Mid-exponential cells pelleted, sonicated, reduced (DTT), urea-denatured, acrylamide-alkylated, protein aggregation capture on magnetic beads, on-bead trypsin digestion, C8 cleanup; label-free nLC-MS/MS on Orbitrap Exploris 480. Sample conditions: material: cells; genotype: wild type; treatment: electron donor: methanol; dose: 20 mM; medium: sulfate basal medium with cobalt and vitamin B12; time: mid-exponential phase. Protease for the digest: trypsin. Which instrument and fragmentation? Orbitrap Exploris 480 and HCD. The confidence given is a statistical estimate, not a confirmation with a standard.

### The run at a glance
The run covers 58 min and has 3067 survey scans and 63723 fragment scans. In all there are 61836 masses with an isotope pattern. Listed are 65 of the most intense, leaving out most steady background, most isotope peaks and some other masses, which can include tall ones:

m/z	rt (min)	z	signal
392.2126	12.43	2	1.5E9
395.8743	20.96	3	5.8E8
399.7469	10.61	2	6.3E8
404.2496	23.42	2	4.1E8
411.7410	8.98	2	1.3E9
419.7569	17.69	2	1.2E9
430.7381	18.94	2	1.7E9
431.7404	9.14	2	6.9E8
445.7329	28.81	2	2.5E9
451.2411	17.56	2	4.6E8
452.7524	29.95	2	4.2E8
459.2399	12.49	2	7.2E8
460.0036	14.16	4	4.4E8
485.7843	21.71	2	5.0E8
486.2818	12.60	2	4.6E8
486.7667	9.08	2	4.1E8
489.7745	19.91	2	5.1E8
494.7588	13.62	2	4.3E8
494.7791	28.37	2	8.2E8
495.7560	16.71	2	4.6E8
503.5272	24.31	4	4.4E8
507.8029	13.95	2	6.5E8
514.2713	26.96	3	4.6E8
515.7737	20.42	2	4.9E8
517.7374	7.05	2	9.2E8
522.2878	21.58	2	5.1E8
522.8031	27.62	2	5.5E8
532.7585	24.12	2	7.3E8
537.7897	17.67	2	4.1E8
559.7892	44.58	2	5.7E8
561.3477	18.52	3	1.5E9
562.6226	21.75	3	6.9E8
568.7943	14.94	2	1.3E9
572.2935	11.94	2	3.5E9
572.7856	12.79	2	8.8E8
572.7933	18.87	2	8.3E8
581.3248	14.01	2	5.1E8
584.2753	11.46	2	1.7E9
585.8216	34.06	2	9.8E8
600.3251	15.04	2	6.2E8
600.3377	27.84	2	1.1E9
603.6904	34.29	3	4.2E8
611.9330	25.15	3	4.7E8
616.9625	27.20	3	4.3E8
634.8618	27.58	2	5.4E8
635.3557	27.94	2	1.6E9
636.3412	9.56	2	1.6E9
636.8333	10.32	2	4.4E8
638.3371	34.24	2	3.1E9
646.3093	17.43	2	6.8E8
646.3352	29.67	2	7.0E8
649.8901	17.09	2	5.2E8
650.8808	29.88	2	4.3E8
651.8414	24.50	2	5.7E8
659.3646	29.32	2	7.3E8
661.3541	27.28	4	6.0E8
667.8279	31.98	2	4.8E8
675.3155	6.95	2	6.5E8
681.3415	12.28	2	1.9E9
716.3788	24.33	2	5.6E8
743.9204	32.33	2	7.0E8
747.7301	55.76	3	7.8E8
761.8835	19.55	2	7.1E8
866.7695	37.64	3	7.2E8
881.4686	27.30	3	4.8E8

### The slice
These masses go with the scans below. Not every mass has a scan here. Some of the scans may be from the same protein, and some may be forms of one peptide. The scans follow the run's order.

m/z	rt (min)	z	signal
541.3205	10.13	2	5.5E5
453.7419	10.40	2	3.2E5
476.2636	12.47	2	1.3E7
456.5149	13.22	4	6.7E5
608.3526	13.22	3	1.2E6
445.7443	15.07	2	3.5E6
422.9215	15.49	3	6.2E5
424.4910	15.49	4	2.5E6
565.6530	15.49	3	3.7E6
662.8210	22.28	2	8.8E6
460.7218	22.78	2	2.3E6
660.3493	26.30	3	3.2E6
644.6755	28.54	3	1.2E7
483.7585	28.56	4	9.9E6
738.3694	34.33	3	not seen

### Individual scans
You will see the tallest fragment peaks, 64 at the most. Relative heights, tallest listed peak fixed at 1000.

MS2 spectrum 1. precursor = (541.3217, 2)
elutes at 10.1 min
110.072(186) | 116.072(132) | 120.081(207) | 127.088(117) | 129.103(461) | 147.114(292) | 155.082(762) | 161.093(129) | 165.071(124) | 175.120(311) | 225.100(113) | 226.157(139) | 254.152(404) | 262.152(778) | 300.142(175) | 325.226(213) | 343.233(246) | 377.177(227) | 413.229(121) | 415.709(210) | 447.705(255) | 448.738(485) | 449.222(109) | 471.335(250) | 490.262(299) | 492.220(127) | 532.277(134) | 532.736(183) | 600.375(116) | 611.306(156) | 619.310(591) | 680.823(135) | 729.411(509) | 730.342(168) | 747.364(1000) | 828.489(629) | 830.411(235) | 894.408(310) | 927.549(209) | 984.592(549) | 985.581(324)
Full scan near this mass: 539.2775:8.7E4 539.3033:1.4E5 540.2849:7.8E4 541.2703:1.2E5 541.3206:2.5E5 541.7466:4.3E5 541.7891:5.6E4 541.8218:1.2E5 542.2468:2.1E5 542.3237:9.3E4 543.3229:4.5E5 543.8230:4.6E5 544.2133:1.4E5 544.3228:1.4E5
Annotated peaks:
147.114,y1
343.233,y3
471.335,y4
600.375,y5
729.411,y6
828.489,y7
927.549,y8
984.592,y9
155.082,b2
254.152,b3
611.306,b6
129.103,y1-18
325.226,y3-18
127.088,a2
226.157,a3
Assignment: PGVVEEKPVK (prob. 99%)
From: Peptidoglycan-binding protein (C3Y92_01595, A0A4P6HG23, Solidesulfovibrio carbinolicus)

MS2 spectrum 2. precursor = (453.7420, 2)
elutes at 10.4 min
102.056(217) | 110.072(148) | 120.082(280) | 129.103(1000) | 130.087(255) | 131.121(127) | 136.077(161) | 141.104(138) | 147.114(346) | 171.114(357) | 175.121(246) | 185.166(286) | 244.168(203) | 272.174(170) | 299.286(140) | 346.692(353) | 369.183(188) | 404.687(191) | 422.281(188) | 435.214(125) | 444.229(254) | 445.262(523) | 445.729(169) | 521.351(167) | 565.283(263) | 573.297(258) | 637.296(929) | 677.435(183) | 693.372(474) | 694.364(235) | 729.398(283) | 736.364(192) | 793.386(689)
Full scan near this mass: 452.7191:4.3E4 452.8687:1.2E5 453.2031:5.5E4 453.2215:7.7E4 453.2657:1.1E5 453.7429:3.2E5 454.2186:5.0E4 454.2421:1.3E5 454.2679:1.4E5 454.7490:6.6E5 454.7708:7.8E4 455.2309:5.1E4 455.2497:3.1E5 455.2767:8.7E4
Annotated peaks:
147.114,y1
637.296,y6
736.364,y7
793.386,y8
171.114,b2
129.103,y1-18
130.087,y1-17
573.297,y6-64
Assignment: LGVGTM(ox)ANK (prob. 99%)
From: Peptidoglycan-binding protein (C3Y92_01595, A0A4P6HG23, Solidesulfovibrio carbinolicus)

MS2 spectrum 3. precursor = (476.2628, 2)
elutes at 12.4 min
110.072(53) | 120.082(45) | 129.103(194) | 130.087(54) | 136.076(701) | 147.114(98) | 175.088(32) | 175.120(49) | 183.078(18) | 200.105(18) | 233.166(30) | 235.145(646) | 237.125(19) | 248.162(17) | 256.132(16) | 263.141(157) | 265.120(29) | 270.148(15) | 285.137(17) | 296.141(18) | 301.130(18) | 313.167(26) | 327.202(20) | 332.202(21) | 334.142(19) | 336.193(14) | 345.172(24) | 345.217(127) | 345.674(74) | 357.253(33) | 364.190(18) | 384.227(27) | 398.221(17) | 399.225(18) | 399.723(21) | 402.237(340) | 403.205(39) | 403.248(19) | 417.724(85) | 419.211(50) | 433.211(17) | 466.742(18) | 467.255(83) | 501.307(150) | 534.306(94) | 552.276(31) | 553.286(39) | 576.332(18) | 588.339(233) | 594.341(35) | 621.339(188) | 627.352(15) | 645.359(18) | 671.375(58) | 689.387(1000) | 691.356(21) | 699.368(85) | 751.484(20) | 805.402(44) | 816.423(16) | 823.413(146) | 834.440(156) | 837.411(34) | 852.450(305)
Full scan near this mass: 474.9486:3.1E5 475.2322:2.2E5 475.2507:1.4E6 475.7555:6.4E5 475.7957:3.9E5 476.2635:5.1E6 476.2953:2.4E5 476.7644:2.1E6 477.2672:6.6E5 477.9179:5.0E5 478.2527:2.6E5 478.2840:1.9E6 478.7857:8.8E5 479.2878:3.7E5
Annotated peaks:
147.114,y1
248.162,y2
345.217,y3
402.237,y4
501.307,y5
588.339,y6
689.387,y7
852.450,y8
263.141,b2
364.190,b3
129.103,y1-18
130.087,y1-17
327.202,y3-18
384.227,y4-18
671.375,y7-18
834.440,y8-18
417.724,y8-18(2+)
433.211,b4-18
235.145,a2
336.193,a3
467.255,parent-18(2+)
237.125,int YT-28
256.132,int GPT
265.120,int YT
136.076,Y immonium
Assignment: VYTSVGPTK (prob. 99%)
From: Peptidoglycan-binding protein (C3Y92_01595, A0A4P6HG23, Solidesulfovibrio carbinolicus)

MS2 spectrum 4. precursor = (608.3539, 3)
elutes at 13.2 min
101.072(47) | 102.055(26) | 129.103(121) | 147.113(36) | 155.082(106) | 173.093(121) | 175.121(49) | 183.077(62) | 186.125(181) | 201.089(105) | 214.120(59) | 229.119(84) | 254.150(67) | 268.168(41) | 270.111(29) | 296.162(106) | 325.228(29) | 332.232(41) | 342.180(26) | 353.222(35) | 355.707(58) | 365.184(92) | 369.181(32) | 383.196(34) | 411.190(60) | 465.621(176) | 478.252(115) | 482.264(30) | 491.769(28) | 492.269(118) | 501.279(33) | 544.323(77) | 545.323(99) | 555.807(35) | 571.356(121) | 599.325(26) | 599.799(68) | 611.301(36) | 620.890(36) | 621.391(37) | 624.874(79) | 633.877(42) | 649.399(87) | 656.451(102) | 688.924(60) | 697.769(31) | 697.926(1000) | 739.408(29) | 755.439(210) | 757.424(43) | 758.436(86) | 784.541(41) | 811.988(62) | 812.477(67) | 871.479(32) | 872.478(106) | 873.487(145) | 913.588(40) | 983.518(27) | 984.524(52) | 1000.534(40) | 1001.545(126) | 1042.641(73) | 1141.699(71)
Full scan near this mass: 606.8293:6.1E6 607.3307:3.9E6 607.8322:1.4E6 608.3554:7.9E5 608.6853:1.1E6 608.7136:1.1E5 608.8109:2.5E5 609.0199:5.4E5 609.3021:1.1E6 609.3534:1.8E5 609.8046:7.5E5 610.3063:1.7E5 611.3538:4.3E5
Annotated peaks:
147.113,y1
332.232,y3
656.451,y6
784.541,y7
913.588,y8
1042.641,y9
1141.699,y10
571.356,y10(2+)
620.890,y11(2+)
649.399,y12(2+)
697.926,y13(2+)
755.439,y14(2+)
811.988,y15(2+)
201.089,b2
129.103,y1-18
688.924,y13-18(2+)
183.077,b2-18
296.162,b3-18
411.190,b4-18
102.055,a1
173.093,a2
155.082,int PG
186.125,int KG
229.119,int LD
254.150,int PGV
270.111,int DPG
325.228,int KPV
353.222,int PGVV
369.181,int DPGV
383.196,int LDPG
482.264,int PGVVE
621.391,y11(2+) iso1
Assignment: EALDPGVVEEKPVKGKK (prob. 99%)
From: Peptidoglycan-binding protein (C3Y92_01595, A0A4P6HG23, Solidesulfovibrio carbinolicus)

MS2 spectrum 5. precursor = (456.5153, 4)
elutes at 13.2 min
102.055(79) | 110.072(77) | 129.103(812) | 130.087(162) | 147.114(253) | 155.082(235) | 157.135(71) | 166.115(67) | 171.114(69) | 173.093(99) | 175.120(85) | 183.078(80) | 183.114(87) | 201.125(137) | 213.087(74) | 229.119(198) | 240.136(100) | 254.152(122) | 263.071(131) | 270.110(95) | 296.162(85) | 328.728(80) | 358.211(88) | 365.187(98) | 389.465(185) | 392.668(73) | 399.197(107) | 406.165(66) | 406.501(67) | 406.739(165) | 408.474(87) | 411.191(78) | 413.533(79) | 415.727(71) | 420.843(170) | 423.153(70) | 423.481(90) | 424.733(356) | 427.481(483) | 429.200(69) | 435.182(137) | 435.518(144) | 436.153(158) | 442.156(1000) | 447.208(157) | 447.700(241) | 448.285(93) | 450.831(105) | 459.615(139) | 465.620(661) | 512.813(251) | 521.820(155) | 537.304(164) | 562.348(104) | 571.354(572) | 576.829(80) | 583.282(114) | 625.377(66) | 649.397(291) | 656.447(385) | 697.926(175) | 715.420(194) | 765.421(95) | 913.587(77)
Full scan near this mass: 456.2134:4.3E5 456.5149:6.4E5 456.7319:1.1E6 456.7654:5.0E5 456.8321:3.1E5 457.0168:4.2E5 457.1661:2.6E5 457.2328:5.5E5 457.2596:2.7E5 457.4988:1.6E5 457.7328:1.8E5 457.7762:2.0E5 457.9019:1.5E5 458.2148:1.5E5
The same neutral mass as scan 4, at another charge and at about the same time. Recurring here: scan 4's y1, y6, y8, y10(2+), y12(2+) and y13(2+).
Annotated peaks:
147.114,y1
656.447,y6
328.728,y6(2+)
913.587,y8
521.820,y9(2+)
571.354,y10(2+)
649.397,y12(2+)
697.926,y13(2+)
465.620,y13(3+)
429.200,b4
129.103,y1-18
130.087,y1-17
512.813,y9-18(2+)
562.348,y10-18(2+)
183.078,b2-18
296.162,b3-18
411.191,b4-18
102.055,a1
173.093,a2
254.152,int PGV
270.110,int DPG
Assignment: EALDPGVVEEKPVKGKK (prob. 99%)
From: Peptidoglycan-binding protein (C3Y92_01595, A0A4P6HG23, Solidesulfovibrio carbinolicus)

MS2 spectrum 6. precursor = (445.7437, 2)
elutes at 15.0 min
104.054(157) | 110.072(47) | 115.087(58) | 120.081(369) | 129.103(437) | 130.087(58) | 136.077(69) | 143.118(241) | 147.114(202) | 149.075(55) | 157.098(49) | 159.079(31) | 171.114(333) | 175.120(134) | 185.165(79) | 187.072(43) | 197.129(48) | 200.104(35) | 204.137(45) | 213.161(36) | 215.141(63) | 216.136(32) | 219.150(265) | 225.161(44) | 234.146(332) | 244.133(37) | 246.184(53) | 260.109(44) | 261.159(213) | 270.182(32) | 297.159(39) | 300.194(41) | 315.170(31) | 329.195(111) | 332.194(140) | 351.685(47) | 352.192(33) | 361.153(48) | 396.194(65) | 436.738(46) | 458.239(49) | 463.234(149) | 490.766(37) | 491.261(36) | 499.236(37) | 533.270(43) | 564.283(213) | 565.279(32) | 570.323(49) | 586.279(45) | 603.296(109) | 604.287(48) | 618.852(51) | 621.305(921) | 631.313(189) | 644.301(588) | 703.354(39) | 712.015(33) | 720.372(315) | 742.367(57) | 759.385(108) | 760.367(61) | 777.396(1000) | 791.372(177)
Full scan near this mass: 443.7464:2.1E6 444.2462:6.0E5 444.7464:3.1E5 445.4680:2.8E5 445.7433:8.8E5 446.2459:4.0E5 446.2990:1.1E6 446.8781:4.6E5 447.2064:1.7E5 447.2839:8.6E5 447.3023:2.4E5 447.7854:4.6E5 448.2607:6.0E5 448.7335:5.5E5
Compared with scan 2, this peptide measures about 16.00 Da lighter. Shared peaks include that scan's b2 and y1. Moved by the same mass: scan 2's y6 to 621.305, y7 to 720.372, y8 to 777.396.
Annotated peaks:
147.114,y1
261.159,y2
332.194,y3
463.234,y4
564.283,y5
621.305,y6
720.372,y7
777.396,y8
171.114,b2
270.182,b3
129.103,y1-18
130.087,y1-17
244.133,y2-17
315.170,y3-17
603.296,y6-18
703.354,y7-17
351.685,y7-18(2+)
759.385,y8-18
760.367,y8-17
143.118,a2
436.738,parent-18(2+)
157.098,int GV
159.079,int GT
361.153,int GTMA
104.054,M immonium
Assignment: LGVGTMANK (prob. 99%)
From: Peptidoglycan-binding protein (C3Y92_01595, A0A4P6HG23, Solidesulfovibrio carbinolicus)
Looks chimeric with: VFGEEPGR, charge 2, m/z 445.72; its peaks: y1 175.120, y3 329.195, y4 458.239, y6 644.301, y7 791.372

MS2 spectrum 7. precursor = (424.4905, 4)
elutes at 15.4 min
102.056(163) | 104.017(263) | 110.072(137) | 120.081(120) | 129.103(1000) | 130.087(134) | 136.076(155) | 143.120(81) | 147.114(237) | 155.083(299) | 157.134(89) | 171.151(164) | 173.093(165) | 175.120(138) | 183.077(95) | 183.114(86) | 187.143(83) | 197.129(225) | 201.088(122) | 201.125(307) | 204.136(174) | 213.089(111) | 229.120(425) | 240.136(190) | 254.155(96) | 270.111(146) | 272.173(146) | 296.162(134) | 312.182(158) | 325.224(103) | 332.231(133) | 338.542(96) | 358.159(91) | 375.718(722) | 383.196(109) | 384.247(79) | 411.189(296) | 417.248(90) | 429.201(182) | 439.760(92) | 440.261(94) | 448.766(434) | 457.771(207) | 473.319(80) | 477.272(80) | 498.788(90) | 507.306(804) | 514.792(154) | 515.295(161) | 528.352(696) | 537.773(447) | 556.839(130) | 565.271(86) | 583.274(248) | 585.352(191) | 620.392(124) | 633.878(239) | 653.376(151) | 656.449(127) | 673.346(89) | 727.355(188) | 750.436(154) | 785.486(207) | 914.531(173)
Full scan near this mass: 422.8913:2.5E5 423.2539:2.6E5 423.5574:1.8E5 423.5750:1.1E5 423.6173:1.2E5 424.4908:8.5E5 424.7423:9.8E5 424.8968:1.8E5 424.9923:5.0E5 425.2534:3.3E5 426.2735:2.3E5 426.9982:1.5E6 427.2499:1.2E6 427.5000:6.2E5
Against scan 5, the neutral mass is about 128.10 Da lighter. Shared peaks include scan 5's b4 and y1. Moved by the same mass, divided by the ion's charge: scan 5's y6 to 528.352 (y5 here), y8 to 785.486 (y7 here), y9(2+) to 457.771 (y8(2+) here), y10(2+) to 507.306 (y9(2+) here), y12(2+) to 585.352 (y11(2+) here).
Annotated peaks:
147.114,y1
204.136,y2
332.231,y3
528.352,y5
656.449,y6
785.486,y7
914.531,y8
457.771,y8(2+)
507.306,y9(2+)
338.542,y9(3+)
556.839,y10(2+)
585.352,y11(2+)
633.878,y12(2+)
201.088,b2
429.201,b4
583.274,b6
129.103,y1-18
130.087,y1-17
384.247,y7-18(2+)
448.766,y8-18(2+)
498.788,y9-17(2+)
183.077,b2-18
296.162,b3-18
411.189,b4-18
102.056,a1
173.093,a2
155.083,int PG
197.129,int PV
201.125,int LD-28
213.089,int DP
229.120,int LD
270.111,int DPG
325.224,int KPV
383.196,int LDPG
Assignment: EALDPGVVEEKPVKGK (prob. 99%)
From: Peptidoglycan-binding protein (C3Y92_01595, A0A4P6HG23, Solidesulfovibrio carbinolicus)

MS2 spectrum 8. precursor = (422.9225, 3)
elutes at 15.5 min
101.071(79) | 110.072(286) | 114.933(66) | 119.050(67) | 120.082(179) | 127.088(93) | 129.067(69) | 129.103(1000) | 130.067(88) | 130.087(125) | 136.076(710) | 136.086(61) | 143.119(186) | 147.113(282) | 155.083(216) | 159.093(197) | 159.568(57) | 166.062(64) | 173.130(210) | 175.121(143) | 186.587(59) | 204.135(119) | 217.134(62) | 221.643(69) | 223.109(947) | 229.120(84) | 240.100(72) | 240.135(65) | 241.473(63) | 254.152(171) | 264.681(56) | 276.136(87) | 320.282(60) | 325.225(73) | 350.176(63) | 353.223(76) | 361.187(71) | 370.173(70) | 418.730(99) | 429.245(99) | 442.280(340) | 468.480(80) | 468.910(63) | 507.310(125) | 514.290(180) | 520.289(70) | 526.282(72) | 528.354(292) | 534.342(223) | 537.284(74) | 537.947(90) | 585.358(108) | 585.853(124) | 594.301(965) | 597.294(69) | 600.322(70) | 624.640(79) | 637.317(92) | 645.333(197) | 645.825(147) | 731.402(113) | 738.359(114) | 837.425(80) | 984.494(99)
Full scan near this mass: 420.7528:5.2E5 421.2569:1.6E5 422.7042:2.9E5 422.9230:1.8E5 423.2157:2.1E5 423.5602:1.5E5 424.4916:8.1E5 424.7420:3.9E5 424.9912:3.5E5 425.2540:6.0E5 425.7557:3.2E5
Compared with scan 1, the neutral mass is about 185.12 Da heavier. Shared peaks include scan 1's b2, b3 and y1. Moved by the same mass: scan 1's y3 to 528.354 (y5 here).
Annotated peaks:
147.113,y1
204.135,y2
528.354,y5
264.681,y5(2+)
507.310,y9(2+)
585.358,y11(2+)
155.083,b2
254.152,b3
353.223,b4
418.730,b8(2+)
129.103,y1-18
130.087,y1-17
127.088,a2
325.225,a4
Assignment: PGVVEEKPVKGK (prob. 99%)
From: Peptidoglycan-binding protein (C3Y92_01595, A0A4P6HG23, Solidesulfovibrio carbinolicus)

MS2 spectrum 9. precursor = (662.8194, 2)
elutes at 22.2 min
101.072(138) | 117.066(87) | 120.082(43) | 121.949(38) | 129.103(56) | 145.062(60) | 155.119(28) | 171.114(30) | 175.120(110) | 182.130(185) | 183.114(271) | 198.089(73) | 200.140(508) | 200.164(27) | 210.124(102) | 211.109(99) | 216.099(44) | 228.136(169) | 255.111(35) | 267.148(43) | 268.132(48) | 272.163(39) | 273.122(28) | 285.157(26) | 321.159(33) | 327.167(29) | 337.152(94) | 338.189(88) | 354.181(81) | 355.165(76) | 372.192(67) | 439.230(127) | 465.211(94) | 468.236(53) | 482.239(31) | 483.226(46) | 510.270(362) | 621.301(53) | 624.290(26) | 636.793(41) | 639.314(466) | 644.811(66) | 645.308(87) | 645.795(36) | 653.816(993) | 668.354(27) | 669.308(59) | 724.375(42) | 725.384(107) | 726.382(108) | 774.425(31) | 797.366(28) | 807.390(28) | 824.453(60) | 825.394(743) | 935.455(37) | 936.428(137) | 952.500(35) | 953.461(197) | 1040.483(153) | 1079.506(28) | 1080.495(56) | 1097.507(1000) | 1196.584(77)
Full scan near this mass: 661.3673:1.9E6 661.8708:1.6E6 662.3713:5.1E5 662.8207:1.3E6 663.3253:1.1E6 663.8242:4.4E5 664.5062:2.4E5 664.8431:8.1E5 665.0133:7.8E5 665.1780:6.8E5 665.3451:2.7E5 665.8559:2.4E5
Annotated peaks:
175.120,y1
338.189,y2
439.230,y3
510.270,y4
639.314,y5
825.394,y6
953.461,y7
1040.483,y8
1097.507,y9
1196.584,y10
228.136,b2
285.157,b3
372.192,b4
321.159,y2-17
621.301,y5-18
807.390,y6-18
936.428,y7-17
1079.506,y9-18
210.124,b2-18
211.109,b2-17
267.148,b3-18
268.132,b3-17
354.181,b4-18
355.165,b4-17
482.239,b5-18
483.226,b5-17
669.308,b6-17
797.366,b7-18
101.072,a1
200.140,a2
653.816,parent-18(2+)
117.066,int GS-28
145.062,int GS
198.089,int SQ-18
216.099,int SQ
255.111,int GSQ-18
273.122,int GSQ
Assignment: QVGSQWEATYR (prob. 99%)
From: Peptidoglycan-binding protein (C3Y92_01595, A0A4P6HG23, Solidesulfovibrio carbinolicus)

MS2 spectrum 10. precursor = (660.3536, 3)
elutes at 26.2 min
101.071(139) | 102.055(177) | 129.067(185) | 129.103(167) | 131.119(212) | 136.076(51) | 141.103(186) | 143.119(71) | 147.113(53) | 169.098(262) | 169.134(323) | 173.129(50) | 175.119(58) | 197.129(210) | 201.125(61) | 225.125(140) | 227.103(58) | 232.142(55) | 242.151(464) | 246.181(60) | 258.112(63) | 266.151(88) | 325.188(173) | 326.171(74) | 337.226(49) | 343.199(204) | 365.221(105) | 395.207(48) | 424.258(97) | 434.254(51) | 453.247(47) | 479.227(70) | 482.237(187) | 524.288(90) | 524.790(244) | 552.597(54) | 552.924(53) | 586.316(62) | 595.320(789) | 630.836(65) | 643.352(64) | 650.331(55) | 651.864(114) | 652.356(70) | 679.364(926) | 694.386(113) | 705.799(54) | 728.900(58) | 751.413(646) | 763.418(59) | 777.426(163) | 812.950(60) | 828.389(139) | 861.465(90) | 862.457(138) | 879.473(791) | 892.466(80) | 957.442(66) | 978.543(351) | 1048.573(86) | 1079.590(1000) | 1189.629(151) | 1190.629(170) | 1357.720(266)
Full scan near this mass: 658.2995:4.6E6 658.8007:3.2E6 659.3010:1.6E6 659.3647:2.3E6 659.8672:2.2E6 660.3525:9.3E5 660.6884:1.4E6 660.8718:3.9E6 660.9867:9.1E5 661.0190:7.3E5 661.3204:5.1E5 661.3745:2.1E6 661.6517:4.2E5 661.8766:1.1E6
Annotated peaks:
175.119,y1
434.254,y3
650.331,y5
763.418,y6
892.466,y7
1189.629,y10
595.320,y10(2+)
630.836,y11(2+)
1357.720,y12
679.364,y12(2+)
728.900,y13(2+)
777.426,y14(2+)
812.950,y15(2+)
861.465,y16(2+)
129.067,b2
258.112,b3
586.316,y10-18(2+)
101.071,a2
266.151,int PAP
365.221,int PAPV
102.055,E immonium
1190.629,y10 iso1
Assignment: GAEPAPVPAPTVELTDKMR (prob. 99%)
From: Peptidoglycan-binding protein (C3Y92_01595, A0A4P6HG23, Solidesulfovibrio carbinolicus)
Looks chimeric with: LQTVQGVISYGR, charge 2, m/z 660.87; its peaks: y2 232.142, b2 242.151, b3 343.199, y3 395.207, y4 482.237, y7 751.413, y8 879.473, y9 978.543, y10 1079.590

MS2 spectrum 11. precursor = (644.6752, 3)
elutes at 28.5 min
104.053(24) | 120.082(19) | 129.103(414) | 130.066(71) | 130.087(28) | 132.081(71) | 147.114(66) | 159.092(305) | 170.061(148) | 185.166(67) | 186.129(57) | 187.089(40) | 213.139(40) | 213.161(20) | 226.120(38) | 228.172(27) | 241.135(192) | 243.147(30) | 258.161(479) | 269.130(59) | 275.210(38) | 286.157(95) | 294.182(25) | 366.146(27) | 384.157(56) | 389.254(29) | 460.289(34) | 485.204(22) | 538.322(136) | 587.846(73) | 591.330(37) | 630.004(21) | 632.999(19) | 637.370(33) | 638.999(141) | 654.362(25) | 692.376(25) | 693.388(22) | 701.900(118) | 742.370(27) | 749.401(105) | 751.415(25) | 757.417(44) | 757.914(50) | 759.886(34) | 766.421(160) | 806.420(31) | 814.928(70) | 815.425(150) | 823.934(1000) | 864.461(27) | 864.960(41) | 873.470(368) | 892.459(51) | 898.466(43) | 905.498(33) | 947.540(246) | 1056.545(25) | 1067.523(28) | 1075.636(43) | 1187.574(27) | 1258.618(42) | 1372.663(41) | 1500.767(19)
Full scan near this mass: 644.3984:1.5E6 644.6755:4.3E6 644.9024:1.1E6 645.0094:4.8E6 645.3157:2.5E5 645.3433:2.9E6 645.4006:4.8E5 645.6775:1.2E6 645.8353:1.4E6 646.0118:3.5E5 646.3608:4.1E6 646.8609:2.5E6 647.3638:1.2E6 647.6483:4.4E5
Annotated peaks:
147.114,y1
275.210,y2
389.254,y3
460.289,y4
591.330,y5
692.376,y6
749.401,y7
905.498,y9
587.846,y11(2+)
701.900,y13(2+)
766.421,y14(2+)
823.934,y15(2+)
873.470,y16(2+)
286.157,b2
129.103,y1-18
130.087,y1-17
693.388,y13-17(2+)
757.417,y14-18(2+)
757.914,y14-17(2+)
814.928,y15-18(2+)
815.425,y15-17(2+)
864.461,y16-18(2+)
864.960,y16-17(2+)
1067.523,b9-17
258.161,a2
638.999,parent-17(3+)
243.147,int NK
104.053,M immonium
159.092,W immonium
Assignment: WVDELDRLGVGTMANKK (prob. 99%)
From: Peptidoglycan-binding protein (C3Y92_01595, A0A4P6HG23, Solidesulfovibrio carbinolicus)
Looks chimeric with: IVKPVNPFVFK, charge 2, m/z 644.40; its peaks: b2 213.161, y2 294.182, y5 637.370, y6 751.415, y8 947.540, y9 1075.636

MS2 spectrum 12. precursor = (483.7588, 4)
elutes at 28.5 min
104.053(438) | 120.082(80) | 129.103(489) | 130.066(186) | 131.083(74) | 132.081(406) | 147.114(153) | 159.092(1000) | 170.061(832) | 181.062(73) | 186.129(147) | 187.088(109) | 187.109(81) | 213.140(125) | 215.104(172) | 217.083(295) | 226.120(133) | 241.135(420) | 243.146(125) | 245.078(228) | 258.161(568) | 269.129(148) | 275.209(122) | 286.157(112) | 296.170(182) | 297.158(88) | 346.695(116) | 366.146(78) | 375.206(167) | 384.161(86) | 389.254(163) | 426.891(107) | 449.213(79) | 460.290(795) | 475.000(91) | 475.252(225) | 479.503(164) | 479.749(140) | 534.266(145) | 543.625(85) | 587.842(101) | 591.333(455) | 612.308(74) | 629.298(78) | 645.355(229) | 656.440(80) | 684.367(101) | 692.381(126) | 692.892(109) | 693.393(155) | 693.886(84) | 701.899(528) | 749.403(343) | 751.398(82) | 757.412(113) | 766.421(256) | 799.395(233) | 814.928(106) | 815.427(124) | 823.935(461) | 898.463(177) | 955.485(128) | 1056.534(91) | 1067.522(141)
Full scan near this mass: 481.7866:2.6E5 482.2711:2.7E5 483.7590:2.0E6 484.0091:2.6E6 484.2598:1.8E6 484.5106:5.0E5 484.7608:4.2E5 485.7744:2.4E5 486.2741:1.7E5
Same neutral mass as scan 11, at another charge and at about the same time. The peaks in common include scan 11's y4, y5, y6, y7, y11(2+), y13(2+), y14(2+) and y15(2+).
Annotated peaks:
147.114,y1
275.209,y2
389.254,y3
460.290,y4
591.333,y5
296.170,y5(2+)
692.381,y6
346.695,y6(2+)
749.403,y7
375.206,y7(2+)
587.842,y11(2+)
645.355,y12(2+)
701.899,y13(2+)
766.421,y14(2+)
823.935,y15(2+)
286.157,b2
129.103,y1-18
692.892,y13-18(2+)
693.393,y13-17(2+)
757.412,y14-18(2+)
814.928,y15-18(2+)
815.427,y15-17(2+)
449.213,b7-17(2+)
1067.522,b9-17
534.266,b9-17(2+)
612.308,b11-17(2+)
258.161,a2
479.503,parent-17(4+)
187.109,int VD-28
215.104,int VD
217.083,int DE-28
243.146,int NK
245.078,int DE
104.053,M immonium
159.092,W immonium
479.749,parent-17(4+) iso1
Assignment: WVDELDRLGVGTMANKK (prob. 99%)
From: Peptidoglycan-binding protein (C3Y92_01595, A0A4P6HG23, Solidesulfovibrio carbinolicus)

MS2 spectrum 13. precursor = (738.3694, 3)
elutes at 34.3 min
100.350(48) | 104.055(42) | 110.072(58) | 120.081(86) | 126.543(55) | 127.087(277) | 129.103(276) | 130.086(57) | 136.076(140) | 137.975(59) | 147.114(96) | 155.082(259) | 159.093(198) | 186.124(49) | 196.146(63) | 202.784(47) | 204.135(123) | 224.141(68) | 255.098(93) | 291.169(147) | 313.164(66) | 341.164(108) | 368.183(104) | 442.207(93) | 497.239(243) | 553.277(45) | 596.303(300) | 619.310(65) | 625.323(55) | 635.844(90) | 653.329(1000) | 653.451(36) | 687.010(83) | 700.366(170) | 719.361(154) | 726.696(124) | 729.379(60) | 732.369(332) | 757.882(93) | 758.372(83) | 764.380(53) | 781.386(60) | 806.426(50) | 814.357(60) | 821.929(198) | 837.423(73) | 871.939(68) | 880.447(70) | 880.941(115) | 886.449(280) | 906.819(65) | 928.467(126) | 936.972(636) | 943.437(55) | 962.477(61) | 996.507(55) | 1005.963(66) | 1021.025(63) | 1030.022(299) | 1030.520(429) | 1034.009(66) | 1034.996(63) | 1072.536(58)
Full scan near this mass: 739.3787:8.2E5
Annotated peaks:
147.114,y1
204.135,y2
291.169,y3
635.844,y11(2+)
700.366,y12(2+)
757.882,y13(2+)
821.929,y14(2+)
886.449,y15(2+)
936.972,y16(2+)
1030.022,y17(2+)
687.010,y17(3+)
719.361,y18(3+)
155.082,b2
341.164,b3
442.207,b4
880.447,b15(2+)
1034.009,b18(2+)
129.103,y1-18
130.086,y1-17
186.124,y2-18
928.467,y16-17(2+)
1021.025,y17-18(2+)
871.939,b15-17(2+)
127.087,a2
313.164,a3
732.369,parent-18(3+)
120.081,F immonium
136.076,Y immonium
159.093,W immonium
880.941,b15(2+) iso1
1030.520,y17(2+) iso1
Assignment: GPWTEKDEAIREIFSYSGK (prob. 99%)
From: Peptidoglycan-binding protein (C3Y92_01595, A0A4P6HG23, Solidesulfovibrio carbinolicus)

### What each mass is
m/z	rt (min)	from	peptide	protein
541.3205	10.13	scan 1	PGVVEEKPVK	Peptidoglycan-binding protein (A0A4P6HG23)
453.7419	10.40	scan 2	LGVGTM(ox)ANK	Peptidoglycan-binding protein (A0A4P6HG23)
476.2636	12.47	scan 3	VYTSVGPTK	Peptidoglycan-binding protein (A0A4P6HG23)
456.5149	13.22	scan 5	EALDPGVVEEKPVKGKK	Peptidoglycan-binding protein (A0A4P6HG23)
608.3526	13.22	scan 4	EALDPGVVEEKPVKGKK	Peptidoglycan-binding protein (A0A4P6HG23)
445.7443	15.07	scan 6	LGVGTMANK	Peptidoglycan-binding protein (A0A4P6HG23)
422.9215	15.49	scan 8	PGVVEEKPVKGK	Peptidoglycan-binding protein (A0A4P6HG23)
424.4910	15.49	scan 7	EALDPGVVEEKPVKGK	Peptidoglycan-binding protein (A0A4P6HG23)
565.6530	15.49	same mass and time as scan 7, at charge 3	EALDPGVVEEKPVKGK	Peptidoglycan-binding protein (A0A4P6HG23)
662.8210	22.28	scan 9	QVGSQWEATYR	Peptidoglycan-binding protein (A0A4P6HG23)
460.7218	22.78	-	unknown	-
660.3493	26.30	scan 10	GAEPAPVPAPTVELTDKMR	Peptidoglycan-binding protein (A0A4P6HG23)
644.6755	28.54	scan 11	WVDELDRLGVGTMANKK	Peptidoglycan-binding protein (A0A4P6HG23)
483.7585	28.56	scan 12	WVDELDRLGVGTMANKK	Peptidoglycan-binding protein (A0A4P6HG23)
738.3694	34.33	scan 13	GPWTEKDEAIREIFSYSGK	Peptidoglycan-binding protein (A0A4P6HG23)

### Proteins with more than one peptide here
- Scans 1, 2, 3, 4, 5, 6, 7, 8, 9, 10, 11, 12 and 13: 10 peptides of Peptidoglycan-binding protein (C3Y92_01595, A0A4P6HG23, Solidesulfovibrio carbinolicus). These scans cover residues 141-157, 161-179, 209-225, 228-238, 269-277 and 283-301 of its 306 residues.